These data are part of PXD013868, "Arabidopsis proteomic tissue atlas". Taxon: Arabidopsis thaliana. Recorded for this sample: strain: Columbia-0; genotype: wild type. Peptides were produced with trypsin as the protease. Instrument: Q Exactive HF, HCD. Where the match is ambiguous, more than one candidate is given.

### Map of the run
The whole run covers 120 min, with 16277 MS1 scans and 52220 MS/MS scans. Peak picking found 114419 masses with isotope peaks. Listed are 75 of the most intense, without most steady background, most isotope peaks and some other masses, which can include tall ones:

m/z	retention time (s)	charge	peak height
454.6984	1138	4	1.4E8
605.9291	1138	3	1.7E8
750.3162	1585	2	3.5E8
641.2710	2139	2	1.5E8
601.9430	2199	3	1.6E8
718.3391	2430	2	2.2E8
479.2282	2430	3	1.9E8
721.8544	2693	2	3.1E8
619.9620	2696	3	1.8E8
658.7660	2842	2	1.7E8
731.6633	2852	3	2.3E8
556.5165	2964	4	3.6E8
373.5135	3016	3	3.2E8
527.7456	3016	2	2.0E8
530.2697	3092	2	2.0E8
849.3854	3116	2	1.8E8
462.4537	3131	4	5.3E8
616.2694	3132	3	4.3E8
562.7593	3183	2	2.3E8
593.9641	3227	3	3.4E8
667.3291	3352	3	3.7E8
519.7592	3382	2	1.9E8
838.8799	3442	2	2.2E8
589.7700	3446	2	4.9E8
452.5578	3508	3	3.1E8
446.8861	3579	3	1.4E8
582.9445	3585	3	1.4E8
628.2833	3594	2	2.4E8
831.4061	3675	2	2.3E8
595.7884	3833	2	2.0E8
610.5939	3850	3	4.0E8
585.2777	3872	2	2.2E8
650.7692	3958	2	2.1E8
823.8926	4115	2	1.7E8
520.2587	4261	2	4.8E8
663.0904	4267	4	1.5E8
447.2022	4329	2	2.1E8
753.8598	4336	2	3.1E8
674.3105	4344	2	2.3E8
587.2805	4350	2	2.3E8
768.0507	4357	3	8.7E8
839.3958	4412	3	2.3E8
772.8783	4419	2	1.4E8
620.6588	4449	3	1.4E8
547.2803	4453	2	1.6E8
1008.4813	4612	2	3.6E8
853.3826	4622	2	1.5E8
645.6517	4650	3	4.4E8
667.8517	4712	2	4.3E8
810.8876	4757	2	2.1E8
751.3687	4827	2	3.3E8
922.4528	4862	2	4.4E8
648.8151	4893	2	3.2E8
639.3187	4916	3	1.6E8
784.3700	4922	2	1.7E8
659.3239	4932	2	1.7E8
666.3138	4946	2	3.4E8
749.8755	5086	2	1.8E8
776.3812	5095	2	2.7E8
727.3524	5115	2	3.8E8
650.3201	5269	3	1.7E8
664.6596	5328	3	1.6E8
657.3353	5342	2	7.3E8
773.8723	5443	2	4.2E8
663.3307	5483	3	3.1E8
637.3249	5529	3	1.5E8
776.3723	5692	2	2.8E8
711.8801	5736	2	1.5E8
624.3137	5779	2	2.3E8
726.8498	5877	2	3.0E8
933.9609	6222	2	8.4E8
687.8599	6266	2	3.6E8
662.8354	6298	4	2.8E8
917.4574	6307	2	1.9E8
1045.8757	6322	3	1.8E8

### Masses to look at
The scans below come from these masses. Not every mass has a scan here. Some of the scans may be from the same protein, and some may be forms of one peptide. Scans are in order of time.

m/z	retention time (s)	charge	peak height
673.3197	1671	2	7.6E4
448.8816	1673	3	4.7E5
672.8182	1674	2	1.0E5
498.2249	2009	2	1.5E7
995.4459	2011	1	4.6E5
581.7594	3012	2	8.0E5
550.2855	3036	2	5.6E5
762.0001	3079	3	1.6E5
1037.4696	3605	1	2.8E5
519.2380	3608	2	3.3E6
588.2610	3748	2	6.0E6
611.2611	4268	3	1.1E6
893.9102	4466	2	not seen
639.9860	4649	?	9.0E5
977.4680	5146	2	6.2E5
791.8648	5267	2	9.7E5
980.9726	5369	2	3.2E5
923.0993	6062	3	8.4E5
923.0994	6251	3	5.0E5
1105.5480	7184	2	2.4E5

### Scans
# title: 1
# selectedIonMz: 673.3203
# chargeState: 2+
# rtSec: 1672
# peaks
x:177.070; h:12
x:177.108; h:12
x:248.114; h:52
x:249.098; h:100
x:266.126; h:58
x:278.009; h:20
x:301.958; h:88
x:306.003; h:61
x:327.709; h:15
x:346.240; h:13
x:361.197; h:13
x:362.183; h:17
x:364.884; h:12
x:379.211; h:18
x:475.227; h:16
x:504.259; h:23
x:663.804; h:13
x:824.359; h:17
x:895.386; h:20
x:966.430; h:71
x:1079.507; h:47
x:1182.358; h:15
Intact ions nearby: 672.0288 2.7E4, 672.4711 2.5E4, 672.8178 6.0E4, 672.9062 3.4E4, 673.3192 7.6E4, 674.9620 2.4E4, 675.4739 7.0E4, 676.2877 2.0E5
Peptide candidates:
  QHIAAYGEGNER picked at isotope +1 [high]
Matched peaks: y4 (475.23); y7 (824.36); y8 (895.39); y9 (966.43); y10 (1079.51); b2 (266.13); b3 (379.21); b2-H2O (248.11); b2-NH3 (249.10); b3-H2O (361.20); b3-NH3 (362.18); b5-NH3 (504.26); parent-H2O^2 (663.80)

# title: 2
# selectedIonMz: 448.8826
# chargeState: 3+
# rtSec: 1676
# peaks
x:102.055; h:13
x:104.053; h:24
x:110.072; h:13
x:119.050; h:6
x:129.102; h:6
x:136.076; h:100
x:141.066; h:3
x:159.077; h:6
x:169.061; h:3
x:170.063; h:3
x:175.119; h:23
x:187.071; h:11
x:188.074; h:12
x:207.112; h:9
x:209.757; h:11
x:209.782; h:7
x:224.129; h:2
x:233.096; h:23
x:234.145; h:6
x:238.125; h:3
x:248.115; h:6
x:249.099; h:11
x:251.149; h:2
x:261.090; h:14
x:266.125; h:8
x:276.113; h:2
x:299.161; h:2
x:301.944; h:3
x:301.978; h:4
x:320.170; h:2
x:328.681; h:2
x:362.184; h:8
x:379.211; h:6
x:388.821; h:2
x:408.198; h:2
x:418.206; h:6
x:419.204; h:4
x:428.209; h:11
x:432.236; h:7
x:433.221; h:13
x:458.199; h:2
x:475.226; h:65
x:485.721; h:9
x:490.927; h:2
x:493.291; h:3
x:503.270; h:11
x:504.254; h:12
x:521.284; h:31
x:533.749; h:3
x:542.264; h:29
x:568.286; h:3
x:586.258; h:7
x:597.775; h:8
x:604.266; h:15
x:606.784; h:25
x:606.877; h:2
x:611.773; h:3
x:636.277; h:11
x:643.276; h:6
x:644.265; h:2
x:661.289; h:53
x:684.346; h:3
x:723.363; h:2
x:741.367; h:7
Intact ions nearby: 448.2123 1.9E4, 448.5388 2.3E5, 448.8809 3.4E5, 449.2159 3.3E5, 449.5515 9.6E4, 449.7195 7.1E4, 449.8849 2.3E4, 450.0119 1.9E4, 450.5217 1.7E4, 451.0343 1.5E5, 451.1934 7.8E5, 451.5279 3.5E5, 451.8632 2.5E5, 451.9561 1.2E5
Peptide candidates:
  QHIAAYGEGNER [very high]
Matched peaks: y1 (175.12); y3 (418.21); y4 (475.23); y5 (604.27); y6 (661.29); b2 (266.13); b3 (379.21); b5 (521.28); b6 (684.35); b7 (741.37); y4-NH3 (458.20); y5-H2O (586.26); y6-H2O (643.28); y6-NH3 (644.27); b2-H2O (248.12); b2-NH3 (249.10); b3-NH3 (362.18); b4-H2O (432.24); b4-NH3 (433.22); b5-H2O (503.27); b5-NH3 (504.25); b7-H2O (723.36); a5 (493.29); int. GE-CO (159.08); int. GE-H2O (169.06); int. GE (187.07); int. HI (251.15); E immonium (102.06); H immonium (110.07); Y immonium (136.08)

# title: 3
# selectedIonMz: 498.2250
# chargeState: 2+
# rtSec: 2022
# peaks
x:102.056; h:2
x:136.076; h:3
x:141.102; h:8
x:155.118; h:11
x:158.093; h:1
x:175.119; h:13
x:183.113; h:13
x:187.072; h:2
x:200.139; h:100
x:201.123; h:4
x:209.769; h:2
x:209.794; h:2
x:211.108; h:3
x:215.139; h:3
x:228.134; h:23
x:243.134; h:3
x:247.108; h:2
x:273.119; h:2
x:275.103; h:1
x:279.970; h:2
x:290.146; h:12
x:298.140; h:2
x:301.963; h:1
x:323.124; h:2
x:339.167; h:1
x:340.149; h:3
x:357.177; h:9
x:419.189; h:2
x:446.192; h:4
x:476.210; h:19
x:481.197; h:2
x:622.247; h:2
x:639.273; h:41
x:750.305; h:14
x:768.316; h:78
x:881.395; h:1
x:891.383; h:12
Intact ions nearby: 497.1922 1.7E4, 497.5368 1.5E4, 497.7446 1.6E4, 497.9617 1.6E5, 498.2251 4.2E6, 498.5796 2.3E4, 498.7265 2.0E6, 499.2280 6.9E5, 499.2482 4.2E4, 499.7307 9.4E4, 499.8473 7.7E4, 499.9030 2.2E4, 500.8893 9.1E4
Peptide candidates:
  NIEYGEDR [very high]
Matched peaks: y1 (175.12); y2 (290.15); y3 (419.19); y4 (476.21); y5 (639.27); y6 (768.32); y7 (881.40); b2 (228.13); b3 (357.18); y1-NH3 (158.09); y2-NH3 (273.12); y5-NH3 (622.25); y6-H2O (750.31); b2-NH3 (211.11); b3-H2O (339.17); b3-NH3 (340.15); a2 (200.14); int. GE (187.07); int. IE-CO (215.14); int. IE (243.13); E immonium (102.06); Y immonium (136.08)

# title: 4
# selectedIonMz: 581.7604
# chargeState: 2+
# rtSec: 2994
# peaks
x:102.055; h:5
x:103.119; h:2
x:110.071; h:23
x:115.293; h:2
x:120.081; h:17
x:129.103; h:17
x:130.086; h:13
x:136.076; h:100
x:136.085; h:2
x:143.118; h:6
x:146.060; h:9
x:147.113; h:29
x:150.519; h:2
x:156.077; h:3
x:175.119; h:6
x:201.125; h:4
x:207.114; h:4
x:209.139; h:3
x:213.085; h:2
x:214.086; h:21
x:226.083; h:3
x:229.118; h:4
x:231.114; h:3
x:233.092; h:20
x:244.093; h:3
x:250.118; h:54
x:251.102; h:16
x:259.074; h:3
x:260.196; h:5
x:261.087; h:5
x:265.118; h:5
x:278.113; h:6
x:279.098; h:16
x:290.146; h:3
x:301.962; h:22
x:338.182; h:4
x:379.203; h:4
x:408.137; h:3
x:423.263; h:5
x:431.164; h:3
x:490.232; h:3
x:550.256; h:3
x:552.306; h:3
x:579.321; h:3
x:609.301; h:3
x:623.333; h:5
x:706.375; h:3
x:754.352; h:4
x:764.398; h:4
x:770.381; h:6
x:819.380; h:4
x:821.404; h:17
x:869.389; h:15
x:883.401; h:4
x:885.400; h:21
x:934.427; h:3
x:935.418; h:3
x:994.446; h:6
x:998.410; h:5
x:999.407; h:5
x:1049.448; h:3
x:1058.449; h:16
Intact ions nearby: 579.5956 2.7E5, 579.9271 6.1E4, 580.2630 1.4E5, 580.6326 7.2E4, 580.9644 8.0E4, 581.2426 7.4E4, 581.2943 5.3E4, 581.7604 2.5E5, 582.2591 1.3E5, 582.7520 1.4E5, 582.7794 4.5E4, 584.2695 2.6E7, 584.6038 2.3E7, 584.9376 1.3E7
Peptide candidates:
  NYDM[+15.9949]AEYLK [very high]
Matched peaks: y1 (147.11); y2 (260.20); y3 (423.26); y4 (552.31); y5 (623.33); y6 (770.38); y7 (885.40); b2 (278.11); y1-H2O (129.10); y1-NH3 (130.09); y6-CH4SO (706.38); y7-CH4SO (821.40); b2-NH3 (261.09); b8-H2O (998.41); a2 (250.12); int. YD-CO (251.10); int. YD (279.10); E immonium (102.06); Y immonium (136.08); b8-H2O 13C (999.41)

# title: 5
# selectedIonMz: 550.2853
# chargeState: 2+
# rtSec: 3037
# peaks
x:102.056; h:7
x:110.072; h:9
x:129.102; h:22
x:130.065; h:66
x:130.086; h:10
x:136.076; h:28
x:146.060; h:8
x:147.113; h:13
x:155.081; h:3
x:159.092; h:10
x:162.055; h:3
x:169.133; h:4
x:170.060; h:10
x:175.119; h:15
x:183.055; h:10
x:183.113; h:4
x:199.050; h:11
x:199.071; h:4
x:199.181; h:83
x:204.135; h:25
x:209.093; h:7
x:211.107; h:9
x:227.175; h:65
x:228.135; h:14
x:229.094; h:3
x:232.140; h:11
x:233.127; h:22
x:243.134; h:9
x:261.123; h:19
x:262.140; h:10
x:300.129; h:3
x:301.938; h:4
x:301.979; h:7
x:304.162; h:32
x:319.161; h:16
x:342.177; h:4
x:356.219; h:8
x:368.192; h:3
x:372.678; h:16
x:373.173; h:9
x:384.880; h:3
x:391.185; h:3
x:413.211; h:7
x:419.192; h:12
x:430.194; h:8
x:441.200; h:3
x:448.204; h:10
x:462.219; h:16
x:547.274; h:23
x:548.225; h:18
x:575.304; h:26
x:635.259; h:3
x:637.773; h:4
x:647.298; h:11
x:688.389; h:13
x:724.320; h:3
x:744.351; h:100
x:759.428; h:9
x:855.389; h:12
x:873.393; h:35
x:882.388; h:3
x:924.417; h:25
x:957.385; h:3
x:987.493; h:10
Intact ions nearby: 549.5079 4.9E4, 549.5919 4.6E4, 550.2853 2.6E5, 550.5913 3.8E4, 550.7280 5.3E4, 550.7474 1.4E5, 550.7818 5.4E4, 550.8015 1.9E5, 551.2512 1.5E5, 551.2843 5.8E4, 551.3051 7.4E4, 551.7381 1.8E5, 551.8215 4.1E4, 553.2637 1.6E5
Peptide candidates:
  LLEPVEDER [very high]
Matched peaks: y1 (175.12); y2 (304.16); y3 (419.19); y4 (548.23); y5 (647.30); y6 (744.35); y6^2 (372.68); y7 (873.39); b2 (227.18); b3 (356.22); y7-H2O (855.39); a2 (199.18); int. LE (243.13); int. PVED (441.20); E immonium (102.06)
Likely interfering peptide: LNNAILAEDK, 2+, precursor 550.80. Ions: y1 (147.11); b2 (228.14); y2 (262.14); b3 (342.18); y3 (391.19); b4 (413.21); y4 (462.22); y5 (575.30); y6 (688.39); y7 (759.43)

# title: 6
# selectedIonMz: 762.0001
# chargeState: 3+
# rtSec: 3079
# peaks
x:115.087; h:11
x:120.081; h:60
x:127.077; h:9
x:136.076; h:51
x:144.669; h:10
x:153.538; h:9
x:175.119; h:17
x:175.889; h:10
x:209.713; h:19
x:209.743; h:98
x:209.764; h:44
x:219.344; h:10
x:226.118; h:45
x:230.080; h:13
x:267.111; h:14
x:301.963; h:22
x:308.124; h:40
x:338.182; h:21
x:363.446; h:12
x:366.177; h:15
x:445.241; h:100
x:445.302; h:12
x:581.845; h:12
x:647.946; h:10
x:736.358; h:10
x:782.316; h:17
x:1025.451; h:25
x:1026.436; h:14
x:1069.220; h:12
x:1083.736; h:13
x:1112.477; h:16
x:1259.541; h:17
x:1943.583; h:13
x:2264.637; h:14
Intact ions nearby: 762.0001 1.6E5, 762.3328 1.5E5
Peptide candidates:
  EHVMESSPQFSSSDYQPSNK [high]
Matched peaks: y4 (445.24); y6 (736.36); y10 (1112.48); b2 (267.11); b3 (366.18); b9 (1025.45); b11 (1259.54); b7-H2O (782.32); a3 (338.18); int. PQ (226.12); F immonium (120.08); Y immonium (136.08)

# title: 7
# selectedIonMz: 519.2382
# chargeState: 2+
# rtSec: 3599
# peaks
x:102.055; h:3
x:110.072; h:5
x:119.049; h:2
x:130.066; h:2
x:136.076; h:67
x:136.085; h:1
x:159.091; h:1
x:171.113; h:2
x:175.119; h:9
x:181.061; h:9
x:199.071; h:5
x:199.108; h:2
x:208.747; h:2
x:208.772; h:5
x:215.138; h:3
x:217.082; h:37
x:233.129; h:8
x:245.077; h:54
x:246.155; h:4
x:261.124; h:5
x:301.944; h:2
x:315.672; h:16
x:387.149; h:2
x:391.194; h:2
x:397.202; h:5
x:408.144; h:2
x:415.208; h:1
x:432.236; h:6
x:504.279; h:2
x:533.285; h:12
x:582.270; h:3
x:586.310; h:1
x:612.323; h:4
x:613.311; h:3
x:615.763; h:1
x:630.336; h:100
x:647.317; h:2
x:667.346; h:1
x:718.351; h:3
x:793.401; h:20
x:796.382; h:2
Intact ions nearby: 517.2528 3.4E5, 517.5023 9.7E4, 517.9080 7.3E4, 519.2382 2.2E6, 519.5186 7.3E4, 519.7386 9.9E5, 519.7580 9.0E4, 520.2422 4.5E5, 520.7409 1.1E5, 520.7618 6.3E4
Peptide candidates:
  DEYPTWAR [very high]
Matched peaks: y1 (175.12); y2 (246.16); y3 (432.24); y4 (533.29); y5 (630.34); y5^2 (315.67); y6 (793.40); y6^2 (397.20); b2 (245.08); b3 (408.14); y3-NH3 (415.21); y5-H2O (612.32); y5-NH3 (613.31); a2 (217.08); int. PT-CO (171.11); int. PT (199.11); int. YP-CO (233.13); int. YP (261.12); E immonium (102.06); Y immonium (136.08); W immonium (159.09)
Likely interfering peptide: EIEYLTDR, 2+, precursor 519.76. Ions: y3 (391.19); y4 (504.28); y5 (667.35); y6 (796.38)

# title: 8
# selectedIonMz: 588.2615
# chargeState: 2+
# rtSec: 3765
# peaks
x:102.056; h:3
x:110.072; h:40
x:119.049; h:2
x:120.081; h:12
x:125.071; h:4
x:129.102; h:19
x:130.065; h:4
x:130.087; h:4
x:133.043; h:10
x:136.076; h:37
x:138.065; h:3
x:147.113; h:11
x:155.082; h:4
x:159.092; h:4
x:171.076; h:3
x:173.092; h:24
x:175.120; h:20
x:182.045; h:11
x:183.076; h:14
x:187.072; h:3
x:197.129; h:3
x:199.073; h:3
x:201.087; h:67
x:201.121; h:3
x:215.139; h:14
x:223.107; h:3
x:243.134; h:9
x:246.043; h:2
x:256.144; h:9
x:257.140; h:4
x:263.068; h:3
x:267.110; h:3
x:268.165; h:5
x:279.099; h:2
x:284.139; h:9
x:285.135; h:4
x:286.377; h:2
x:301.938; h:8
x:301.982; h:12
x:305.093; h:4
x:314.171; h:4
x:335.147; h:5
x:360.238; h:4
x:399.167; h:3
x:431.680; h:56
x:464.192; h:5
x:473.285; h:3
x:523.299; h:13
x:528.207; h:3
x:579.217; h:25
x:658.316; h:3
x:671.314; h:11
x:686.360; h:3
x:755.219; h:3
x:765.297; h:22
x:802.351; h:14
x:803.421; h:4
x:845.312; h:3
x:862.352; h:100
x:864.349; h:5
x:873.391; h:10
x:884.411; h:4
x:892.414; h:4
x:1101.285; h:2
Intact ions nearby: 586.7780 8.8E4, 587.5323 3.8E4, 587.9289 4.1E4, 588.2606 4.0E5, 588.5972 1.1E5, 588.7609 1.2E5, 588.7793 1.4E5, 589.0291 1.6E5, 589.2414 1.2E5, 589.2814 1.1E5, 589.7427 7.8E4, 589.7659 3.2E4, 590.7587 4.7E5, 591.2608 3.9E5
Peptide candidates:
  EAIPWDEC[+57.0215]R [very high]
Matched peaks: y1 (175.12); y2 (335.15); y3 (464.19); y4 (579.22); y5 (765.30); y6 (862.35); y6^2 (431.68); b2 (201.09); b3 (314.17); b2-H2O (183.08); a1 (102.06); a2 (173.09); int. PW-CO (256.14); int. PW (284.14); int. PWD (399.17); int. PWDE (528.21); C(cam) immonium (133.04); W immonium (159.09)

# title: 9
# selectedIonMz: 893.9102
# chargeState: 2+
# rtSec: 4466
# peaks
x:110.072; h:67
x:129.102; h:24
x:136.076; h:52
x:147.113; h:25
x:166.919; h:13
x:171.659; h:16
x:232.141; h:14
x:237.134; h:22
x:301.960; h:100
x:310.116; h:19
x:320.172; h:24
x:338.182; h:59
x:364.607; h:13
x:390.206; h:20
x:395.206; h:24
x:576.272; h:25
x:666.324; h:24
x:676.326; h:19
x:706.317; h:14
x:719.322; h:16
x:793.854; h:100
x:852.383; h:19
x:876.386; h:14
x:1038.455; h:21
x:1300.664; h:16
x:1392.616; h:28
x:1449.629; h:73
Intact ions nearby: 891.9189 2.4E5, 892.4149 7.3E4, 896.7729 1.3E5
Peptide candidates:
  LSHGPEQWADEFASGR [very high]
Matched peaks: y2 (232.14); y4 (390.21); y6 (666.32); y8 (852.38); y9 (1038.46); y12 (1392.62); y13 (1449.63); y14^2 (793.85); b3 (338.18); b4 (395.21); b3-H2O (320.17); H immonium (110.07)

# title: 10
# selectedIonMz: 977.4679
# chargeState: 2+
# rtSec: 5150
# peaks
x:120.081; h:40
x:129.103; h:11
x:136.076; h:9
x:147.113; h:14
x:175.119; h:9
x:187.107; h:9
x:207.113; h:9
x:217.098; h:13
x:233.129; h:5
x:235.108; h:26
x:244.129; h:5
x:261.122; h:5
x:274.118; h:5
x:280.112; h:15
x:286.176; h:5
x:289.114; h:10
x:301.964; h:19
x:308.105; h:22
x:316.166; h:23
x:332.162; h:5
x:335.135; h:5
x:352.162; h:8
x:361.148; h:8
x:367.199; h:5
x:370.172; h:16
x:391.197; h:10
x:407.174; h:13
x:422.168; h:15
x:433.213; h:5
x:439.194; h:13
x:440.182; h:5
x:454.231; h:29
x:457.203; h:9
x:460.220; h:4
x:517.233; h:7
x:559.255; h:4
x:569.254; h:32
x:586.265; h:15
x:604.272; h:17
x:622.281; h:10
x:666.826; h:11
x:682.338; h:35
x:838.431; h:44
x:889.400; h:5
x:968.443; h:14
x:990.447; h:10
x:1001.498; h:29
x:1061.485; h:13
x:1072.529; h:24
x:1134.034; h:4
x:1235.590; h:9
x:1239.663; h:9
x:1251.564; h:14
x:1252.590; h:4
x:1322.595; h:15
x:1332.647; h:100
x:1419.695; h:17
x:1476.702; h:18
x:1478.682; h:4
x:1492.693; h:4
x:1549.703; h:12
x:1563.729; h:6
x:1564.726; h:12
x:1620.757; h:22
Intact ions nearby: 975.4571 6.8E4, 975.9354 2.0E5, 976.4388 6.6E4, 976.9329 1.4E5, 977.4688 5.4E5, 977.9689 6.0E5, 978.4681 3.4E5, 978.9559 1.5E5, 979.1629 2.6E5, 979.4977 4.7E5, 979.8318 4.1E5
Peptide candidates:
  FSVGSGSPYAYGVLDSGYK [very high]
Matched peaks: y1 (147.11); y3 (367.20); y4 (454.23); y5 (569.25); y6 (682.34); y8 (838.43); y9 (1001.50); y10 (1072.53); y11 (1235.59); y12 (1332.65); y12^2 (666.83); y13 (1419.70); y14 (1476.70); y15 (1563.73); y16 (1620.76); b2 (235.11); b4 (391.20); b7 (622.28); y1-H2O (129.10); b2-H2O (217.10); b3-H2O (316.17); b5-H2O (460.22); b6-H2O (517.23); b7-H2O (604.27); a2 (207.11); int. SV (187.11); int. PY-CO (233.13); int. SVG (244.13); int. PY (261.12); int. GSGS (289.11); int. PYA (332.16); F immonium (120.08); Y immonium (136.08)

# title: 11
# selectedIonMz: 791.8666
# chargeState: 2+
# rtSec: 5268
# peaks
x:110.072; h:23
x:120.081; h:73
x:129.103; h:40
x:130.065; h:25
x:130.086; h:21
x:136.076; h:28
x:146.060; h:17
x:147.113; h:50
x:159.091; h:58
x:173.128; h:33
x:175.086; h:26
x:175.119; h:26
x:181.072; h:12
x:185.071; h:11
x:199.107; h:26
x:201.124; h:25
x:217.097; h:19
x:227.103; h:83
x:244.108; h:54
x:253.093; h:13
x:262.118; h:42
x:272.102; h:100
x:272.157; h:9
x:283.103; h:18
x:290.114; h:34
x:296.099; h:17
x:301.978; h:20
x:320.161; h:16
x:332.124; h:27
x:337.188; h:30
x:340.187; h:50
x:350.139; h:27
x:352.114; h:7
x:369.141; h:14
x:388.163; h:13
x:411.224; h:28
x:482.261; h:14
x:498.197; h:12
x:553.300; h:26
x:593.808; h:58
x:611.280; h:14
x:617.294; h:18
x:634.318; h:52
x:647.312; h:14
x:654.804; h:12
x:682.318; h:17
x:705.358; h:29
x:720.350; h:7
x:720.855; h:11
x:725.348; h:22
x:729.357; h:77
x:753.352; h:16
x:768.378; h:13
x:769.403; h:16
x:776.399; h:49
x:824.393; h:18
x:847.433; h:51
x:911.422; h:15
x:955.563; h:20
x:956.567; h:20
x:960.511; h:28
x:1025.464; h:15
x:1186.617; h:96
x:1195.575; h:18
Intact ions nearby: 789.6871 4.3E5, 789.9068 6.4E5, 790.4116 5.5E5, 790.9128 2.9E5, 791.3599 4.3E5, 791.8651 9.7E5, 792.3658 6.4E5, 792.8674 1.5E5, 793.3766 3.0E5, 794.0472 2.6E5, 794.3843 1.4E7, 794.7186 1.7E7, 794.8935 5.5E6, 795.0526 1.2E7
Peptide candidates:
  NSWGLNWGDSGYVK [high]
Matched peaks: y1 (147.11); y5 (553.30); y7 (725.35); y8 (911.42); y9 (1025.46); y11 (1195.58); b3 (388.16); y1-H2O (129.10); y1-NH3 (130.09); y12-H2O^2 (682.32); Y immonium (136.08); W immonium (159.09)

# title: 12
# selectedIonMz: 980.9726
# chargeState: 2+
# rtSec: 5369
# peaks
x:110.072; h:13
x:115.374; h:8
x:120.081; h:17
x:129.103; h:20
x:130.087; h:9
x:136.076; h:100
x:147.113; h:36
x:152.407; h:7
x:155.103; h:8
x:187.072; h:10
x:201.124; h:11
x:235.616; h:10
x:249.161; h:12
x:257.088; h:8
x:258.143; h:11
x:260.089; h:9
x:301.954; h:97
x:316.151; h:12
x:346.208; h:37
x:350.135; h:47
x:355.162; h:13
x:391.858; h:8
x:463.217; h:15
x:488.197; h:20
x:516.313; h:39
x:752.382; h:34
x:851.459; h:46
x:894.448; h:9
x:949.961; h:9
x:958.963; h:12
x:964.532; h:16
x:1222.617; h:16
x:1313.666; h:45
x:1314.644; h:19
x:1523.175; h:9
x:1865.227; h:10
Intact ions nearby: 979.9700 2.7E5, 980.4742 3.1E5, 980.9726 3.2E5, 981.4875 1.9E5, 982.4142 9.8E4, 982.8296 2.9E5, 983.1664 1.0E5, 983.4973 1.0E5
Peptide candidates: unassigned

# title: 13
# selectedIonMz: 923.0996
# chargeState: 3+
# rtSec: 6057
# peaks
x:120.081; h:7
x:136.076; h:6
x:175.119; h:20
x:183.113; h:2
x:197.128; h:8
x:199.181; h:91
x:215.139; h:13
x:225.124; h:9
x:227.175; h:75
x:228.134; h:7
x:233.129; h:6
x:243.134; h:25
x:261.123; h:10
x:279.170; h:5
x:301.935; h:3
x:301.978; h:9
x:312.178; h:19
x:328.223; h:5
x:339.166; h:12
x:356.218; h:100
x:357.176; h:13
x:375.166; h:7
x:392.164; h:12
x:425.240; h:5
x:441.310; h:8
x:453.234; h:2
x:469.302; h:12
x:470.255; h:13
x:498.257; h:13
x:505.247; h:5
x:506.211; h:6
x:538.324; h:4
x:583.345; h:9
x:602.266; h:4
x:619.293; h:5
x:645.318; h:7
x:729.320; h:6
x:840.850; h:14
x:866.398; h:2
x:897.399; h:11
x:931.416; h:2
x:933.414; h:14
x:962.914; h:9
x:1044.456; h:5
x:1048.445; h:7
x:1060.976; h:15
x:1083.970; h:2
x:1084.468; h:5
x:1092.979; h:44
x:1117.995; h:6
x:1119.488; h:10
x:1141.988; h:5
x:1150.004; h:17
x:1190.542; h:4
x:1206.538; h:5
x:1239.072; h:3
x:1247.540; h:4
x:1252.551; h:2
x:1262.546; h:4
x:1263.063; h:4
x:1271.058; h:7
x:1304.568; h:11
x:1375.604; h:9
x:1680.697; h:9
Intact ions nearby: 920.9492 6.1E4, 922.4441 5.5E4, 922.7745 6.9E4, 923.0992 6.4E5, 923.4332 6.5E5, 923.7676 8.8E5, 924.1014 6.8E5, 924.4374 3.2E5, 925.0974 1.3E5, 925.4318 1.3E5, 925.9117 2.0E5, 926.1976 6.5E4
Peptide candidates:
  IIEINPYMLGTM[+15.9949]AGGAADC[+57.0215]QFWHR [very high]
Matched peaks: y1 (175.12); y2 (312.18); y3 (498.26); y4 (645.32); y6 (933.41); y7 (1048.45); y8 (1119.49); y10 (1247.54); y11 (1304.57); y12 (1375.60); y15 (1680.70); y15^2 (840.85); y16^2 (897.40); y17^2 (962.91); y18^2 (1044.46); y19^2 (1092.98); y20^2 (1150.00); y21^2 (1206.54); y22^2 (1271.06); b2 (227.18); b3 (356.22); b4 (469.30); b5 (583.35); y19-CH4SO^2 (1060.98); y19-H2O^2 (1083.97); y19-NH3^2 (1084.47); y20-CH4SO^2 (1118.00); y22-NH3^2 (1262.55); a2 (199.18); a3 (328.22); a4 (441.31); int. IE-CO (215.14); int. IE-H2O (225.12); int. IN (228.13); int. PY-CO (233.13); int. IE (243.13); int. PY (261.12); int. EIN-H2O (339.17); int. EIN (357.18); int. NPY (375.17); int. PYM (392.16); int. PYML (505.25); int. NPYM (506.21); F immonium (120.08); Y immonium (136.08)

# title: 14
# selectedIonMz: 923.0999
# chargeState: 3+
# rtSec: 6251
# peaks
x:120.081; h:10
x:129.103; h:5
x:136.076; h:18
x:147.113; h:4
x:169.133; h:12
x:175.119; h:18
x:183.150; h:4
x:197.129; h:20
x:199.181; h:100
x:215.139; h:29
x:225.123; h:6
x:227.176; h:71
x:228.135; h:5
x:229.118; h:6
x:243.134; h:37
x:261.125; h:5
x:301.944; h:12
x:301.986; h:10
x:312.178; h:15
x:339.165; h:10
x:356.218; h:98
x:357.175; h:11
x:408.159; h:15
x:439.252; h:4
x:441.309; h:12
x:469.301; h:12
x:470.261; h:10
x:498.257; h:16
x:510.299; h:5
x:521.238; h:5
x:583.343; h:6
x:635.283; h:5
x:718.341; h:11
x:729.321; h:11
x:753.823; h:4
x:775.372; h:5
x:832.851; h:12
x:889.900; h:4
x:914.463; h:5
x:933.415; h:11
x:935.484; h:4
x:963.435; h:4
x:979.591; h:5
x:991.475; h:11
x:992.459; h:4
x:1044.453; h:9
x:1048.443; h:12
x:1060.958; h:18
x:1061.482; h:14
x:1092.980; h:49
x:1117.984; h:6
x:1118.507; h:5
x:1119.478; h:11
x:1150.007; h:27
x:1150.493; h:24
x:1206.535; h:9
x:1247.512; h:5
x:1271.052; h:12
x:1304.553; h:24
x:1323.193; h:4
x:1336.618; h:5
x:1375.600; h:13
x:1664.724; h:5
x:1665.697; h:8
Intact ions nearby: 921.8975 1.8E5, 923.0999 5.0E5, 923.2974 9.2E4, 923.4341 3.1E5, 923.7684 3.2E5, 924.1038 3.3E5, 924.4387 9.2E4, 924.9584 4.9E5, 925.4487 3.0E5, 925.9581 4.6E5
The same precursor as scan 13, but 3 min later. A modification may sit on another residue here, which would move the fragments between the two sites. Shared peaks include scan 13's y8, y11, y12, y18^2, y19^2, y20^2, y21^2 and y22^2.
Peptide candidates:
  IIEINPYM[+15.9949]LGTMAGGAADC[+57.0215]QFWHR [very high]
Matched peaks: y1 (175.12); y2 (312.18); y3 (498.26); y6 (933.42); y7 (1048.44); y8 (1119.48); y11 (1304.55); y12 (1375.60); y13^2 (753.82); y15 (1664.72); y15^2 (832.85); y18^2 (1044.45); y19^2 (1092.98); y20^2 (1150.01); y21^2 (1206.54); y22^2 (1271.05); b2 (227.18); b3 (356.22); b4 (469.30); b5 (583.34); a2 (199.18); a4 (441.31); int. IE-CO (215.14); int. IE-H2O (225.12); int. IN (228.14); int. IE (243.13); int. PY (261.13); int. EIN-H2O (339.17); int. EIN (357.18); int. PYM[+15.9949] (408.16); int. IEIN (470.26); F immonium (120.08); Y immonium (136.08)

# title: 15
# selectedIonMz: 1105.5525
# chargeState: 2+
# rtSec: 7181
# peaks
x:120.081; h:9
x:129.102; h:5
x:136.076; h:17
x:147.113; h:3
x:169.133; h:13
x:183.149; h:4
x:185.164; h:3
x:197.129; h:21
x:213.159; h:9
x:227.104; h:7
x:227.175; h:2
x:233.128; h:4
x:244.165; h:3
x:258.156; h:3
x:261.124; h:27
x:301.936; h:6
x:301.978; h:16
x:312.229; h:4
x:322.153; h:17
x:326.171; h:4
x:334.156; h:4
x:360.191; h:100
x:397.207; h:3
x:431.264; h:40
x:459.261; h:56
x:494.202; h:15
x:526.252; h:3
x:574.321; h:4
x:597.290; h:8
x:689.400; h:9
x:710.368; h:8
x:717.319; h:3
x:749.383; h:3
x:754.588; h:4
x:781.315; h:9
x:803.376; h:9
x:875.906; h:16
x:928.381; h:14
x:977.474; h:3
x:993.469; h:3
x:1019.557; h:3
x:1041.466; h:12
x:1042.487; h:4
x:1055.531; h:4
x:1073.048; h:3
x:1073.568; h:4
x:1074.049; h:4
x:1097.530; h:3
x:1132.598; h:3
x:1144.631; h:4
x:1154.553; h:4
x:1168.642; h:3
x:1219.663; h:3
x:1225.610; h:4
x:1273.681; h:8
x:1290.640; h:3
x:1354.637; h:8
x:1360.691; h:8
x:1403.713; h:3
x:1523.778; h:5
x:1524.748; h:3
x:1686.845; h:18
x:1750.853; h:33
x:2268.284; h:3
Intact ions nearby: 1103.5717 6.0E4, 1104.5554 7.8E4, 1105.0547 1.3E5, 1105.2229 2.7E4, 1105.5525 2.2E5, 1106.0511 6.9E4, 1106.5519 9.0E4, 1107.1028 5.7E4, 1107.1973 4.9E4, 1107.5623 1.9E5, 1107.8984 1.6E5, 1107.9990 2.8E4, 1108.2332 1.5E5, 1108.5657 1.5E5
Peptide candidates:
  VPYVPEGLEAIIFTADGDM[+15.9949]R picked at isotope +1 [very high]
Matched peaks: y2 (322.15); y4 (494.20); y7 (781.32); y8 (928.38); y9 (1041.47); y10 (1154.55); y11 (1225.61); y12 (1354.64); y14 (1524.75); y16 (1750.85); y16^2 (875.91); b2 (197.13); b3 (360.19); b4 (459.26); b10 (1055.53); b11 (1168.64); y2-CH4SO (258.16); y7-CH4SO (717.32); y9-CH4SO (977.47); y12-CH4SO (1290.64); y13-CH4SO (1403.71); y16-CH4SO (1686.85); a2 (169.13); a4 (431.26); parent-CH4SO^2 (1073.05); int. PE (227.10); int. II (227.18); int. PY-CO (233.13); int. PY (261.12); int. VPE (326.17); int. PEGL (397.21); int. PEGLE (526.25); int. PEGLEA (597.29); F immonium (120.08); Y immonium (136.08)

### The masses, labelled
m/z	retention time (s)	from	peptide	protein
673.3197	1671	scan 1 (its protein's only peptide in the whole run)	QHIAAYGEGNER picked at isotope +1	GLN1-5 (rests on one peptide)
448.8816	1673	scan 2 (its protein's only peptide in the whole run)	QHIAAYGEGNER	GLN1-5 (rests on one peptide)
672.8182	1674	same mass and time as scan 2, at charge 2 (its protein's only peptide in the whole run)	QHIAAYGEGNER	GLN1-5 (rests on one peptide)
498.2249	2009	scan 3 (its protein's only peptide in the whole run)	NIEYGEDR	ITPK1 (rests on one peptide)
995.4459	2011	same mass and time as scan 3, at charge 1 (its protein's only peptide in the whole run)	NIEYGEDR	ITPK1 (rests on one peptide)
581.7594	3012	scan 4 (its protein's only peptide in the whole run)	NYDM[+15.9949]AEYLK	RFC2 (rests on one peptide)
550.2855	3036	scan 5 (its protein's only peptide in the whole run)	LLEPVEDER	MFC19.19 (rests on one peptide)
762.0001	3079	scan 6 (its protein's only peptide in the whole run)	EHVMESSPQFSSSDYQPSNK	ChlADR1 (rests on one peptide)
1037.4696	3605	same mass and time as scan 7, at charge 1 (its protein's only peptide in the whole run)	DEYPTWAR	NRAMP2 (or a close relative) (rests on one peptide)
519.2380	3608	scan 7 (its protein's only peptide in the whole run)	DEYPTWAR	NRAMP2 (or a close relative) (rests on one peptide)
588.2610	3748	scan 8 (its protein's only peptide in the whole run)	EAIPWDEC[+57.0215]R	peroxidase (A0A7G2DXQ4) (rests on one peptide)
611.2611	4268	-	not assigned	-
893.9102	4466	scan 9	LSHGPEQWADEFASGR	PEX5
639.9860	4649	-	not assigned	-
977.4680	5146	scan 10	FSVGSGSPYAYGVLDSGYK	PBE1 (or a close relative)
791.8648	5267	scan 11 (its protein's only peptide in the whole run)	NSWGLNWGDSGYVK	RDL2 (rests on one peptide)
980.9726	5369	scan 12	not assigned	-
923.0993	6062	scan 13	IIEINPYMLGTM[+15.9949]AGGAADC[+57.0215]QFWHR	PBE1 (or a close relative)
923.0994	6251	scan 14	IIEINPYM[+15.9949]LGTMAGGAADC[+57.0215]QFWHR	PBE1 (or a close relative)
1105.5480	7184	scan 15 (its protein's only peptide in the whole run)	VPYVPEGLEAIIFTADGDM[+15.9949]R picked at isotope +1	RFC2 (rests on one peptide)

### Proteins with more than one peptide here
- Scans 4 and 15: 2 peptides of Replication factor C subunit 2 (RFC2, Q9CAM7). These scans cover residues 190-209 and 284-292 of its 333 residues.
- Scans 10, 13 and 14: 2 peptides of Proteasome subunit beta type-5-A (PBE1, O23717). These scans cover residues 91-114 and 183-201 of its 274 residues. Each could also come from a close relative.